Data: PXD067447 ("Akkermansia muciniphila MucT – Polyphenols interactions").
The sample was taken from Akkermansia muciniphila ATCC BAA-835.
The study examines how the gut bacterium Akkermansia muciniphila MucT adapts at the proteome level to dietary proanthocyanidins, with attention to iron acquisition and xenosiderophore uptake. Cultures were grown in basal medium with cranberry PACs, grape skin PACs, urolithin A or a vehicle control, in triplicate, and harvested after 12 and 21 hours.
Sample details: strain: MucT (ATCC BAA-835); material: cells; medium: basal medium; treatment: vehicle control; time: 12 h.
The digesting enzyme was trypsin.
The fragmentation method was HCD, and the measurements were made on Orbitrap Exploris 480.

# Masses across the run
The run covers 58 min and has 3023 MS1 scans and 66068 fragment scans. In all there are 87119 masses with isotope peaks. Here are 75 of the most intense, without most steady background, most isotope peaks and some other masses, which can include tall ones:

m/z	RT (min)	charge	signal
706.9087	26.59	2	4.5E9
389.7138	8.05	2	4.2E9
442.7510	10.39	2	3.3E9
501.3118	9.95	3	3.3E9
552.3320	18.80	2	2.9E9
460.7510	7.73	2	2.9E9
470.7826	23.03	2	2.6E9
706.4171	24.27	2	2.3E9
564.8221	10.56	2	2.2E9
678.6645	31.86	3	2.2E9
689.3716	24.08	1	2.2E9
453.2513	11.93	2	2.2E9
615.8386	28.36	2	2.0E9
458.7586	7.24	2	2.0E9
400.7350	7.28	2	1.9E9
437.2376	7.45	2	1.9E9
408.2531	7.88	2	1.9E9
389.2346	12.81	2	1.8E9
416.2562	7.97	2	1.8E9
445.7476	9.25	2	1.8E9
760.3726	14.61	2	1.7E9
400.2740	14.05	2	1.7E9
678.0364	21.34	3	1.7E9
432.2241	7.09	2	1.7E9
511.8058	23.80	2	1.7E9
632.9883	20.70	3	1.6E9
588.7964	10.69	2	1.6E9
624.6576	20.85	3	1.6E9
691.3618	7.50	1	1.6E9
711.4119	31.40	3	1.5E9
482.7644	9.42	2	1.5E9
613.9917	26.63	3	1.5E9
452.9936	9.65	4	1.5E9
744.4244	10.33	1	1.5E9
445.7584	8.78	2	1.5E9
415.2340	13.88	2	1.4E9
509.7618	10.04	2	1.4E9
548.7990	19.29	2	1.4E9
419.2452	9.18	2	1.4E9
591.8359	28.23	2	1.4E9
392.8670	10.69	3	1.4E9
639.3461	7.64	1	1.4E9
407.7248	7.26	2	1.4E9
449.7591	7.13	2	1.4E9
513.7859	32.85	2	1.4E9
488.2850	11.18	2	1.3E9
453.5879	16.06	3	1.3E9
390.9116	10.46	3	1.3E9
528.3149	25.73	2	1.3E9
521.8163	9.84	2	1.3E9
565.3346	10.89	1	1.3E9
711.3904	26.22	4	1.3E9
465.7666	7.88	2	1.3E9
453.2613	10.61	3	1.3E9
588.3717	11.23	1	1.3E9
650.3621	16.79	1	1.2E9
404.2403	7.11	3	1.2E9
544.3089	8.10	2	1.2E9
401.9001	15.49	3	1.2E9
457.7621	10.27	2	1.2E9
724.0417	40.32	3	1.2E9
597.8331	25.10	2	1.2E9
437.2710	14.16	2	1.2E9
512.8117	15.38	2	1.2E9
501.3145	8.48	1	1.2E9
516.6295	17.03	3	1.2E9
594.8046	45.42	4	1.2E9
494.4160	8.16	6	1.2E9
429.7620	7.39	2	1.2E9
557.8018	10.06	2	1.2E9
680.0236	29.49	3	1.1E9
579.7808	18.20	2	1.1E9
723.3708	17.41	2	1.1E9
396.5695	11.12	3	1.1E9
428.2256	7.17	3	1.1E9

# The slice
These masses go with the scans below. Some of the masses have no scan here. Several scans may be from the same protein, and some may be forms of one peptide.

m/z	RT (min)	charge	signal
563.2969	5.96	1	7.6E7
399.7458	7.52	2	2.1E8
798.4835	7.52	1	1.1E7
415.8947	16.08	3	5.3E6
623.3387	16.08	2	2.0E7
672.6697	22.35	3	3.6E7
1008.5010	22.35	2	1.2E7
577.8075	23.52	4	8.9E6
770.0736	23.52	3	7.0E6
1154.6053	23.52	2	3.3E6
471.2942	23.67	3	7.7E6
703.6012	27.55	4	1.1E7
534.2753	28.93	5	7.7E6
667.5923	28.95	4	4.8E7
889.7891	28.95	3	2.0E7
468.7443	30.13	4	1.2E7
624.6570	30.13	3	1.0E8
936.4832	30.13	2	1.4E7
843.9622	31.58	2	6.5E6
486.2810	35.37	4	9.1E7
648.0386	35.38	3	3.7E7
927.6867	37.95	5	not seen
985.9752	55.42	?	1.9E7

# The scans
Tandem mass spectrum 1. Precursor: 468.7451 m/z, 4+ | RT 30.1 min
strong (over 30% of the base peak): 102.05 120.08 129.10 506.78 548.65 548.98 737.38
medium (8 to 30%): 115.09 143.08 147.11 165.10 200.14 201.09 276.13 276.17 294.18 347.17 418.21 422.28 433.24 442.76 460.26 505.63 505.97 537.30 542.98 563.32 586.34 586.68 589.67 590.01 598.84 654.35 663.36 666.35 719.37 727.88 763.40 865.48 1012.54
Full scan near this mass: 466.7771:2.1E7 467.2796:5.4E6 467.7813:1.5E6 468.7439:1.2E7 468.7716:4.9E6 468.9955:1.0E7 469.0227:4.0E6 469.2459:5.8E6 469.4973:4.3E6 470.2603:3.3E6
Top candidate: FQAAEEALFKAEDKFK
Match confidence: 99%
Protein: Uncharacterized protein (Amuc_0126, B2ULS6)
Fragment matches: 147.11: y(1), 294.18: y(2), 422.28: y(3), 537.30: y(4), 666.35: y(5), 737.38: y(6), 865.48: y(7), 433.24: y(7)^2+, 1012.54: y(8), 506.78: y(8)^2+, 563.32: y(9)^2+, 598.84: y(10)^2+, 663.36: y(11)^2+, 727.88: y(12)^2+, 763.40: y(13)^2+, 276.13: b(2), 347.17: b(3), 418.21: b(4), 129.10: y(1)-18, 276.17: y(2)-18, 719.37: y(6)-18, 654.35: y(11)-18^2+, 115.09: int. AA-28, 143.08: int. AA, 200.14: int. KA, 201.09: int. AE, 102.05: immonium E, 120.08: immonium F

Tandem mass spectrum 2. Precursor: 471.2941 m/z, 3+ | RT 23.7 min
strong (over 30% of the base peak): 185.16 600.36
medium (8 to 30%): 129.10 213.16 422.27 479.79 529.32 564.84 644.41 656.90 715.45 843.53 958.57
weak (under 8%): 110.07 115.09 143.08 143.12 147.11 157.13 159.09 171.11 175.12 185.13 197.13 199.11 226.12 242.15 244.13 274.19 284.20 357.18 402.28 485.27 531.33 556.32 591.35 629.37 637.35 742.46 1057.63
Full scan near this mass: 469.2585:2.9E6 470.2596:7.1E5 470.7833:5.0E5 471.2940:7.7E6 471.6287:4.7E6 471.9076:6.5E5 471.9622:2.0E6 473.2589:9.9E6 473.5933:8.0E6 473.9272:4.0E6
Top candidate: VIAAVDKALEKVR
Match confidence: 99%
Protein: Uncharacterized protein (Amuc_0126, B2ULS6)
Fragment matches: 175.12: y(1), 274.19: y(2), 402.28: y(3), 531.33: y(4), 644.41: y(5), 715.45: y(6), 843.53: y(7), 422.27: y(7)^2+, 958.57: y(8), 479.79: y(8)^2+, 1057.63: y(9), 529.32: y(9)^2+, 564.84: y(10)^2+, 600.36: y(11)^2+, 656.90: y(12)^2+, 213.16: b(2), 284.20: b(3), 591.35: y(11)-18^2+, 185.16: a(2), 115.09: int. AA-28, 143.08: int. AA, 143.12: int. AV-28, 157.13: int. IA-28, 171.11: int. AV, 185.13: int. IA, 242.15: int. AAV, 244.13: int. DK, 357.18: int. AAVD

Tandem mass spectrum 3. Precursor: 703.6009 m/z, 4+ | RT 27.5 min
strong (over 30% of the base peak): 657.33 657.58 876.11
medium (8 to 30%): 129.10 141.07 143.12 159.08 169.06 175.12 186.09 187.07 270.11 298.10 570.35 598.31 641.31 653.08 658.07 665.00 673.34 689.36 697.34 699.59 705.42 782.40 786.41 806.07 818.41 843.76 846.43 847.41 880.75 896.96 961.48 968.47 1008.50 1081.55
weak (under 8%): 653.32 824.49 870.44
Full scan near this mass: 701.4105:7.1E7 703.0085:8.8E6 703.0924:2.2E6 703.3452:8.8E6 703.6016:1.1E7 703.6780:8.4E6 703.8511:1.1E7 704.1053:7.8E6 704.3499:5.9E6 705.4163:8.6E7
Top candidate: ANPGDAAAKADYEAKEKIYNELSSQK
Match confidence: 60%
Alternative assignments: something else 40%
Protein: Uncharacterized protein (Amuc_0126, B2ULS6), if the peptide is right
Fragment matches: 968.47: y(8), 1081.55: y(9), 1008.50: y(17)^2+, 786.41: y(21)^3+, 843.76: y(23)^3+, 876.11: y(24)^3+, 657.33: y(24)^4+, 186.09: b(2), 129.10: y(1)-18, 673.34: y(6)-18, 169.06: b(2)-17, 270.11: int. PGD, 657.58: y(24)^4+ isotope

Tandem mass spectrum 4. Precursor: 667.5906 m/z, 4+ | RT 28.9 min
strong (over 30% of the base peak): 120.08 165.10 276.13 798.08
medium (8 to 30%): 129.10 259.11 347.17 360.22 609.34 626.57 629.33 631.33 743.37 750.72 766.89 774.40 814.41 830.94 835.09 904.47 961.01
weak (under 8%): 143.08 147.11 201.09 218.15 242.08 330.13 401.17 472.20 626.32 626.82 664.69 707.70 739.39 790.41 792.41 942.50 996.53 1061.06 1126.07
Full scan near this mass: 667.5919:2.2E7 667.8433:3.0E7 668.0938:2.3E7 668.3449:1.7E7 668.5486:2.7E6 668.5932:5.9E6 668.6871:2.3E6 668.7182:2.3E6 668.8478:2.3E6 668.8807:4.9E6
Compared with scan 1, the neutral mass is about 795.38 Da heavier. The peaks in common include that scan's b(2), b(3) and y(1). Shifted by that mass, divided by the ion's charge: scan 1's y(7)^2+ to 830.94 (y(16)^2+ here), y(8)^2+ to 904.47 (y(17)^2+ here), y(9)^2+ to 961.01 (y(18)^2+ here), y(10)^2+ to 996.53 (y(19)^2+ here), y(11)^2+ to 1061.06 (y(20)^2+ here).
Top candidate: FQAAEEALFKAEDKFKANPGDAAAK
Match confidence: 99%
Protein: Uncharacterized protein (Amuc_0126, B2ULS6)
Fragment matches: 147.11: y(1), 218.15: y(2), 360.22: y(4), 629.33: y(7), 743.37: y(8), 814.41: y(9), 942.50: y(10), 609.34: y(12)^2+, 766.89: y(15)^2+, 830.94: y(16)^2+, 904.47: y(17)^2+, 961.01: y(18)^2+, 996.53: y(19)^2+, 664.69: y(19)^3+, 1061.06: y(20)^2+, 707.70: y(20)^3+, 750.72: y(21)^3+, 774.40: y(22)^3+, 798.08: y(23)^3+, 276.13: b(2), 347.17: b(3), 129.10: y(1)-18, 259.11: b(2)-17, 143.08: int. AA, 201.09: int. AE, 330.13: int. AEE, 401.17: int. AAEE, 120.08: immonium F

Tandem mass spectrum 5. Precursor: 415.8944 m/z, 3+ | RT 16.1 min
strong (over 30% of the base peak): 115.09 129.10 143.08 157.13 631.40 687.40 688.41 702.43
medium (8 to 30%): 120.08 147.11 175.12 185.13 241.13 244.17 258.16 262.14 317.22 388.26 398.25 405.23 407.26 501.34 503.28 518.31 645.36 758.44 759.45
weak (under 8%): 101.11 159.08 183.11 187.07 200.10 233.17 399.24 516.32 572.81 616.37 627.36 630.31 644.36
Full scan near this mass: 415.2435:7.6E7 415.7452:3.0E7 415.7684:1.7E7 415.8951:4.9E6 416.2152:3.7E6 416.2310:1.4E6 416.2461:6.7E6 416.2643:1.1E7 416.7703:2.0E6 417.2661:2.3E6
Top candidate: TGEDKVIAAVDK
Match confidence: 90%
Protein: Uncharacterized protein (Amuc_0126, B2ULS6)
Fragment matches: 147.11: y(1), 262.14: y(2), 503.28: y(5), 616.37: y(6), 572.81: y(11)^2+, 159.08: b(2), 630.31: b(6), 129.10: y(1)-18, 101.11: immonium K
Probable second peptide in the scan: NATKAAGEIAGLK [z=3] - 317.22: y(3), 388.26: y(4), 501.34: y(5), 687.40: y(7), 758.44: y(8)

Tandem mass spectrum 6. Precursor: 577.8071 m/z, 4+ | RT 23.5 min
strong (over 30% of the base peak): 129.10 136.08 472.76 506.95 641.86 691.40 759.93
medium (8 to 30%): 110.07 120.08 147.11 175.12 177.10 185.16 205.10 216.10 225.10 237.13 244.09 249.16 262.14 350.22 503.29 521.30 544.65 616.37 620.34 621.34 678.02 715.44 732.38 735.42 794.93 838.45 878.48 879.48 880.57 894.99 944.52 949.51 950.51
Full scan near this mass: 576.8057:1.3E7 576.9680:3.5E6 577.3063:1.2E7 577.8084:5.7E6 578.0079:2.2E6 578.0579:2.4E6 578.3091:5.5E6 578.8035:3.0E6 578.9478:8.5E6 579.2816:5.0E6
Relative to scan 5, this peptide measures about 1062.54 Da heavier. Recurring here: that scan's y(1), y(2), y(5) and y(6).
Top candidate: IYNELSSQKTGEDKVIAAVDK
Match confidence: 99%
Protein: Uncharacterized protein (Amuc_0126, B2ULS6)
Fragment matches: 147.11: y(1), 262.14: y(2), 503.29: y(5), 616.37: y(6), 715.44: y(7), 794.93: y(15)^2+, 838.45: y(16)^2+, 894.99: y(17)^2+, 678.02: y(19)^3+, 732.38: y(20)^3+, 129.10: y(1)-18, 950.51: y(18)-18^2+, 249.16: a(2), 136.08: immonium Y

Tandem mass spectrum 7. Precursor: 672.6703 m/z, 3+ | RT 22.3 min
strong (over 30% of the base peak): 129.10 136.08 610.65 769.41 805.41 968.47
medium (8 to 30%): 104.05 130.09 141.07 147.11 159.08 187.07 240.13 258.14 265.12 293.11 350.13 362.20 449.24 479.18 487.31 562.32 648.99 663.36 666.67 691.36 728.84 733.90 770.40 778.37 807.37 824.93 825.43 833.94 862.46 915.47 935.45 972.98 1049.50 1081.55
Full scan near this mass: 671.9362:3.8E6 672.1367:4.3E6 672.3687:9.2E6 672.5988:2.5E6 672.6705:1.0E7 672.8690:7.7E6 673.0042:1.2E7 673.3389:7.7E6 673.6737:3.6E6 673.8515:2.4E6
Top candidate: ADYEAKEKIYNELSSQK
Match confidence: 99%
Protein: Uncharacterized protein (Amuc_0126, B2ULS6)
Fragment matches: 147.11: y(1), 362.20: y(3), 449.24: y(4), 562.32: y(5), 691.36: y(6), 805.41: y(7), 968.47: y(8), 1081.55: y(9), 733.90: y(12)^2+, 769.41: y(13)^2+, 833.94: y(14)^2+, 915.47: y(15)^2+, 610.65: y(15)^3+, 972.98: y(16)^2+, 648.99: y(16)^3+, 187.07: b(2), 350.13: b(3), 479.18: b(4), 935.45: b(8), 129.10: y(1)-18, 130.09: y(1)-17, 258.14: y(2)-17, 824.93: y(14)-18^2+, 825.43: y(14)-17^2+, 159.08: a(2), 666.67: parent-18^3+, 265.12: int. YE-28, 293.11: int. YE, 136.08: immonium Y

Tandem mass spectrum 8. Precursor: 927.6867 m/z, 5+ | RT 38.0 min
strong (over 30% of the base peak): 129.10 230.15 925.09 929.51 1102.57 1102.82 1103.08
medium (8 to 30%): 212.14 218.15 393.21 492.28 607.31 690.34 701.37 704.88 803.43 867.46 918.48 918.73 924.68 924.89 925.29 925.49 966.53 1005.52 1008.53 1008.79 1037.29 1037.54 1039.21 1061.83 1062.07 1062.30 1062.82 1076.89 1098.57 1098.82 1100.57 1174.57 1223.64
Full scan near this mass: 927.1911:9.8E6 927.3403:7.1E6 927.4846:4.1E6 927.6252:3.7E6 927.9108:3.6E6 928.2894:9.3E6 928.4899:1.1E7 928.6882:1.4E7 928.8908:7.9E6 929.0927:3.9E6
Top candidate: unassigned

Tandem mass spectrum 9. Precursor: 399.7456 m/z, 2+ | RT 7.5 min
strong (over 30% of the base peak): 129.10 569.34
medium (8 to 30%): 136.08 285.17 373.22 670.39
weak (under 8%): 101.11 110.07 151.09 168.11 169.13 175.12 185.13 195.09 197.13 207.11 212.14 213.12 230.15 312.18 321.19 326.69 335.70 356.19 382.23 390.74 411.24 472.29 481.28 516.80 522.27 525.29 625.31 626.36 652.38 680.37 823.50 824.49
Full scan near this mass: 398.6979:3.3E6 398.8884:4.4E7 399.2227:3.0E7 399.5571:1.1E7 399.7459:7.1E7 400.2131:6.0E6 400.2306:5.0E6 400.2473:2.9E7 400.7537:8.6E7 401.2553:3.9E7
Top candidate: KTPVPTR
Match confidence: 99%
Protein: Uncharacterized protein (Amuc_0126, B2ULS6)
Fragment matches: 175.12: y(1), 373.22: y(3), 472.29: y(4), 569.34: y(5), 285.17: y(5)^2+, 670.39: y(6), 335.70: y(6)^2+, 230.15: b(2), 356.19: y(3)-17, 652.38: y(6)-18, 326.69: y(6)-18^2+, 212.14: b(2)-18, 213.12: b(2)-17, 101.11: a(1), 390.74: parent-18^2+, 169.13: int. PV-28, 197.13: int. PV

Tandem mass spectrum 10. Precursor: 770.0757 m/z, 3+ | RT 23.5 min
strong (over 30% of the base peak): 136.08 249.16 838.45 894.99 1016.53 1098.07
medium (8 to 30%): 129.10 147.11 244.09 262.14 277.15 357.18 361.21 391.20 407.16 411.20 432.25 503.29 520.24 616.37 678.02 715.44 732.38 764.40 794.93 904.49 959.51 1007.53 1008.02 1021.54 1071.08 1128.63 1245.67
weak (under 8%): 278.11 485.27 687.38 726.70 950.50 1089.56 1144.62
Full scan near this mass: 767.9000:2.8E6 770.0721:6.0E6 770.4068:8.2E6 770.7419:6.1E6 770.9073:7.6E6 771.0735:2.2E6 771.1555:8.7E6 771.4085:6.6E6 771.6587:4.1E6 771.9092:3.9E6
Same neutral mass as scan 6, at another charge and at about the same time. Recurring here: that scan's y(5), y(6), y(7), y(15)^2+, y(16)^2+, y(17)^2+, y(19)^3+ and y(20)^3+.
Top candidate: IYNELSSQKTGEDKVIAAVDK
Match confidence: 99%
Protein: Uncharacterized protein (Amuc_0126, B2ULS6)
Fragment matches: 147.11: y(1), 262.14: y(2), 361.21: y(3), 432.25: y(4), 503.29: y(5), 616.37: y(6), 715.44: y(7), 1144.62: y(11), 1245.67: y(12), 687.38: y(13)^2+, 794.93: y(15)^2+, 838.45: y(16)^2+, 894.99: y(17)^2+, 959.51: y(18)^2+, 1016.53: y(19)^2+, 678.02: y(19)^3+, 1098.07: y(20)^2+, 732.38: y(20)^3+, 277.15: b(2), 391.20: b(3), 520.24: b(4), 129.10: y(1)-18, 485.27: y(5)-18, 950.50: y(18)-18^2+, 1007.53: y(19)-18^2+, 1008.02: y(19)-17^2+, 1089.56: y(20)-17^2+, 249.16: a(2), 764.40: parent-17^3+, 244.09: int. NE, 278.11: int. YN, 357.18: int. NEL, 407.16: int. YNE, 136.08: immonium Y

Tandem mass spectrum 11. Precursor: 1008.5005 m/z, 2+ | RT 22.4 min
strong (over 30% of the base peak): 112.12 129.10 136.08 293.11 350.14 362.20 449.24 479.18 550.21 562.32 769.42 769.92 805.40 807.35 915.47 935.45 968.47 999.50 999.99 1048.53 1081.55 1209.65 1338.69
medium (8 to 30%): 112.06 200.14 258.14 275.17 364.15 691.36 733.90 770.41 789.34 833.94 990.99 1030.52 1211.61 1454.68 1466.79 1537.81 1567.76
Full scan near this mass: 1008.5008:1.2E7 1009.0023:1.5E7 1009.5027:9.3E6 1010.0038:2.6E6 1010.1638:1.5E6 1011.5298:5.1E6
Same neutral mass as scan 7, at another charge and at about the same time. The peaks in common include that scan's y(6), y(7), y(8), y(9), y(12)^2+, y(13)^2+, y(14)^2+ and y(15)^2+.
Top candidate: ADYEAKEKIYNELSSQK
Match confidence: 99%
Protein: Uncharacterized protein (Amuc_0126, B2ULS6)
Fragment matches: 275.17: y(2), 362.20: y(3), 449.24: y(4), 562.32: y(5), 691.36: y(6), 805.40: y(7), 968.47: y(8), 1081.55: y(9), 1209.65: y(10), 1338.69: y(11), 1466.79: y(12), 733.90: y(12)^2+, 1537.81: y(13), 769.42: y(13)^2+, 833.94: y(14)^2+, 915.47: y(15)^2+, 350.14: b(3), 479.18: b(4), 550.21: b(5), 807.35: b(7), 935.45: b(8), 1048.53: b(9), 1454.68: b(12), 1567.76: b(13), 129.10: y(1)-18, 258.14: y(2)-17, 789.34: b(7)-18, 1030.52: b(9)-18, 999.50: parent-18^2+, 999.99: parent-17^2+, 200.14: int. AK, 293.11: int. YE, 364.15: int. YEA, 136.08: immonium Y, 769.92: y(13)^2+ isotope

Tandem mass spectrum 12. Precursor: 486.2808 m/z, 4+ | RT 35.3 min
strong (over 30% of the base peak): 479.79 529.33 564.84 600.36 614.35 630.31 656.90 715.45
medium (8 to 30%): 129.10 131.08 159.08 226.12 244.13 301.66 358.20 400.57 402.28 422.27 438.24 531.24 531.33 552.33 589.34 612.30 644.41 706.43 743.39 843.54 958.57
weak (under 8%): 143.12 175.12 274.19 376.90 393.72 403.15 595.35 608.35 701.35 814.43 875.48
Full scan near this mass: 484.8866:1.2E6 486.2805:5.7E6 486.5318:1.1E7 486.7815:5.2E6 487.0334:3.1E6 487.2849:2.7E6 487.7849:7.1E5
Against scan 2, the neutral mass is about 530.23 Da heavier. Shared peaks include that scan's y(7), y(7)^2+, y(8), y(8)^2+, y(9)^2+, y(10)^2+, y(11)^2+ and y(12)^2+. Shifted by that mass: that scan's b(2) to 743.39 (b(7) here), b(3) to 814.43 (b(8) here).
Top candidate: TGEDKVIAAVDKALEKVR
Match confidence: 99%
Protein: Uncharacterized protein (Amuc_0126, B2ULS6)
Fragment matches: 175.12: y(1), 274.19: y(2), 402.28: y(3), 531.33: y(4), 644.41: y(5), 715.45: y(6), 843.54: y(7), 422.27: y(7)^2+, 958.57: y(8), 479.79: y(8)^2+, 529.33: y(9)^2+, 564.84: y(10)^2+, 376.90: y(10)^3+, 600.36: y(11)^2+, 400.57: y(11)^3+, 656.90: y(12)^2+, 706.43: y(13)^2+, 552.33: y(15)^3+, 595.35: y(16)^3+, 614.35: y(17)^3+, 159.08: b(2), 403.15: b(4), 531.24: b(5), 630.31: b(6), 743.39: b(7), 814.43: b(8), 612.30: b(6)-18, 131.08: a(2), 244.13: int. DK

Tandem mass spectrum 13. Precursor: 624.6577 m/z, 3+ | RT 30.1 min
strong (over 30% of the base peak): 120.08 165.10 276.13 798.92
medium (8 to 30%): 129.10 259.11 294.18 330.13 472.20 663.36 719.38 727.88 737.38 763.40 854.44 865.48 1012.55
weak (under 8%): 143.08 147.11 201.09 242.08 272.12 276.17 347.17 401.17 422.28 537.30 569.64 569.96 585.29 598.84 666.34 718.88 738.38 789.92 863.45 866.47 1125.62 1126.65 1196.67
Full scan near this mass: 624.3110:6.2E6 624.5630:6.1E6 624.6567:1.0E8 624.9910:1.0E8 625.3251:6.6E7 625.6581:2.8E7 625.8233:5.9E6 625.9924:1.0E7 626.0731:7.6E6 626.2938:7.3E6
Same neutral mass as scan 1, at another charge and at about the same time. Shared peaks include that scan's y(5), y(6), y(7), y(8), y(10)^2+, y(11)^2+, y(12)^2+ and y(13)^2+.
Top candidate: FQAAEEALFKAEDKFK
Match confidence: 99%
Protein: Uncharacterized protein (Amuc_0126, B2ULS6)
Fragment matches: 147.11: y(1), 294.18: y(2), 422.28: y(3), 537.30: y(4), 666.34: y(5), 737.38: y(6), 865.48: y(7), 1012.55: y(8), 1125.62: y(9), 1196.67: y(10), 598.84: y(10)^2+, 663.36: y(11)^2+, 727.88: y(12)^2+, 763.40: y(13)^2+, 798.92: y(14)^2+, 276.13: b(2), 347.17: b(3), 129.10: y(1)-18, 276.17: y(2)-18, 719.38: y(6)-18, 789.92: y(14)-18^2+, 259.11: b(2)-17, 143.08: int. AA, 201.09: int. AE, 272.12: int. AAE, 330.13: int. AEE, 401.17: int. AAEE, 120.08: immonium F

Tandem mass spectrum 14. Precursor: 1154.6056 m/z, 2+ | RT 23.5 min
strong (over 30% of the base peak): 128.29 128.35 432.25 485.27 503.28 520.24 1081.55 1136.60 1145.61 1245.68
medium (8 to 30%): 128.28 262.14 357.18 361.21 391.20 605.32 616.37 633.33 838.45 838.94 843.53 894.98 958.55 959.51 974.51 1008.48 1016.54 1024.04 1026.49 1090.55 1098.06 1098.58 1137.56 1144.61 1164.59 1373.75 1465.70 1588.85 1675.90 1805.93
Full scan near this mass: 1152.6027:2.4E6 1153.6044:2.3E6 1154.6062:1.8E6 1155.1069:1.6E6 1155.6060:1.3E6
Same neutral mass as scan 6, at another charge and at about the same time. Shared peaks include scan 6's y(2), y(5), y(6), y(16)^2+ and y(17)^2+.
Top candidate: IYNELSSQKTGEDKVIAAVDK
Match confidence: 99%
Protein: Uncharacterized protein (Amuc_0126, B2ULS6)
Fragment matches: 262.14: y(2), 361.21: y(3), 432.25: y(4), 503.28: y(5), 616.37: y(6), 843.53: y(8), 958.55: y(9), 1144.61: y(11), 1245.68: y(12), 1373.75: y(13), 1588.85: y(15), 1675.90: y(16), 838.45: y(16)^2+, 894.98: y(17)^2+, 959.51: y(18)^2+, 1016.54: y(19)^2+, 1098.06: y(20)^2+, 391.20: b(3), 520.24: b(4), 633.33: b(5), 1164.59: b(10), 1465.70: b(13), 1805.93: b(16), 974.51: b(18)^2+, 1024.04: b(19)^2+, 1081.55: b(20)^2+, 485.27: y(5)-18, 1136.60: a(10), 1145.61: parent-18^2+, 357.18: int. NEL

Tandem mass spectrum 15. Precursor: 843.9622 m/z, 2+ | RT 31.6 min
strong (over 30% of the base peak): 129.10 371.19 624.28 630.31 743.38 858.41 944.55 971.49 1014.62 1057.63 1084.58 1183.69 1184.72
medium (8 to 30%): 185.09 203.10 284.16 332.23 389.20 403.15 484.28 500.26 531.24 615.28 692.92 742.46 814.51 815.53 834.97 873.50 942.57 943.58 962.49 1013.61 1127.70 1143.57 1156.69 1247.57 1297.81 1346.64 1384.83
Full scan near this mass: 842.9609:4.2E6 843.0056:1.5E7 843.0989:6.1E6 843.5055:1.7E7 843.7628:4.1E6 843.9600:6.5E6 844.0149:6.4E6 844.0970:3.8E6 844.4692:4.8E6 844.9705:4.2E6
Compared with scan 12, the neutral mass is about 255.18 Da lighter. Recurring here: that scan's b(4), b(5), b(6) and b(7).
Top candidate: TGEDKVIAAVDKALEK
Match confidence: 90%
Protein: Uncharacterized protein (Amuc_0126, B2ULS6)
Fragment matches: 873.50: y(8), 944.55: y(9), 1057.63: y(10), 1156.69: y(11), 403.15: b(4), 531.24: b(5), 630.31: b(6), 743.38: b(7), 129.10: y(1)-18, 834.97: parent-18^2+
Probable second peptide in the scan: DDGSVLRFDGNAVVIIDKDNNPR [z=3] - 500.26: y(4), 615.28: y(5), 858.41: y(7), 971.49: y(8), 1084.58: y(9), 1247.57: b(12), 1346.64: b(13)

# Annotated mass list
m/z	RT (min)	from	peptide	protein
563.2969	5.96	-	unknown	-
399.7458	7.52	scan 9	KTPVPTR	Uncharacterized protein (B2ULS6)
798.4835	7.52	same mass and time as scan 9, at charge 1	KTPVPTR	Uncharacterized protein (B2ULS6)
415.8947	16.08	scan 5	TGEDKVIAAVDK	Uncharacterized protein (B2ULS6)
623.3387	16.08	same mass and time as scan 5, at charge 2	TGEDKVIAAVDK	Uncharacterized protein (B2ULS6)
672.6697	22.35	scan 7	ADYEAKEKIYNELSSQK	Uncharacterized protein (B2ULS6)
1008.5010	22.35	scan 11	ADYEAKEKIYNELSSQK	Uncharacterized protein (B2ULS6)
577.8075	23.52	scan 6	IYNELSSQKTGEDKVIAAVDK	Uncharacterized protein (B2ULS6)
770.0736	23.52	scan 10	IYNELSSQKTGEDKVIAAVDK	Uncharacterized protein (B2ULS6)
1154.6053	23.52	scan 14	IYNELSSQKTGEDKVIAAVDK	Uncharacterized protein (B2ULS6)
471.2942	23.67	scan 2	VIAAVDKALEKVR	Uncharacterized protein (B2ULS6)
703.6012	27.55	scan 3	ANPGDAAAKADYEAKEKIYNELSSQK (uncertain)	Uncharacterized protein (B2ULS6), if the peptide is right
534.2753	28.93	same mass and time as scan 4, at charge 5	FQAAEEALFKAEDKFKANPGDAAAK	Uncharacterized protein (B2ULS6)
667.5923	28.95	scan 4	FQAAEEALFKAEDKFKANPGDAAAK	Uncharacterized protein (B2ULS6)
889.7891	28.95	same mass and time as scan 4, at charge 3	FQAAEEALFKAEDKFKANPGDAAAK	Uncharacterized protein (B2ULS6)
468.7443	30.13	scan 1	FQAAEEALFKAEDKFK	Uncharacterized protein (B2ULS6)
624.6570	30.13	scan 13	FQAAEEALFKAEDKFK	Uncharacterized protein (B2ULS6)
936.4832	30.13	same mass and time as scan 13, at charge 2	FQAAEEALFKAEDKFK	Uncharacterized protein (B2ULS6)
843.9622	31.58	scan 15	TGEDKVIAAVDKALEK	Uncharacterized protein (B2ULS6)
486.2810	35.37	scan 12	TGEDKVIAAVDKALEKVR	Uncharacterized protein (B2ULS6)
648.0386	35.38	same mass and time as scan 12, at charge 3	TGEDKVIAAVDKALEKVR	Uncharacterized protein (B2ULS6)
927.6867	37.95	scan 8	unknown	-
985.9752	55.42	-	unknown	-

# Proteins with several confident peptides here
- Scans 1, 2, 4, 5, 6, 7, 9, 10, 11, 12, 13, 14 and 15: 9 peptides of Uncharacterized protein (Amuc_0126, B2ULS6). These scans cover residues 684-750 of its 769 residues. Scan 3 may belong here too.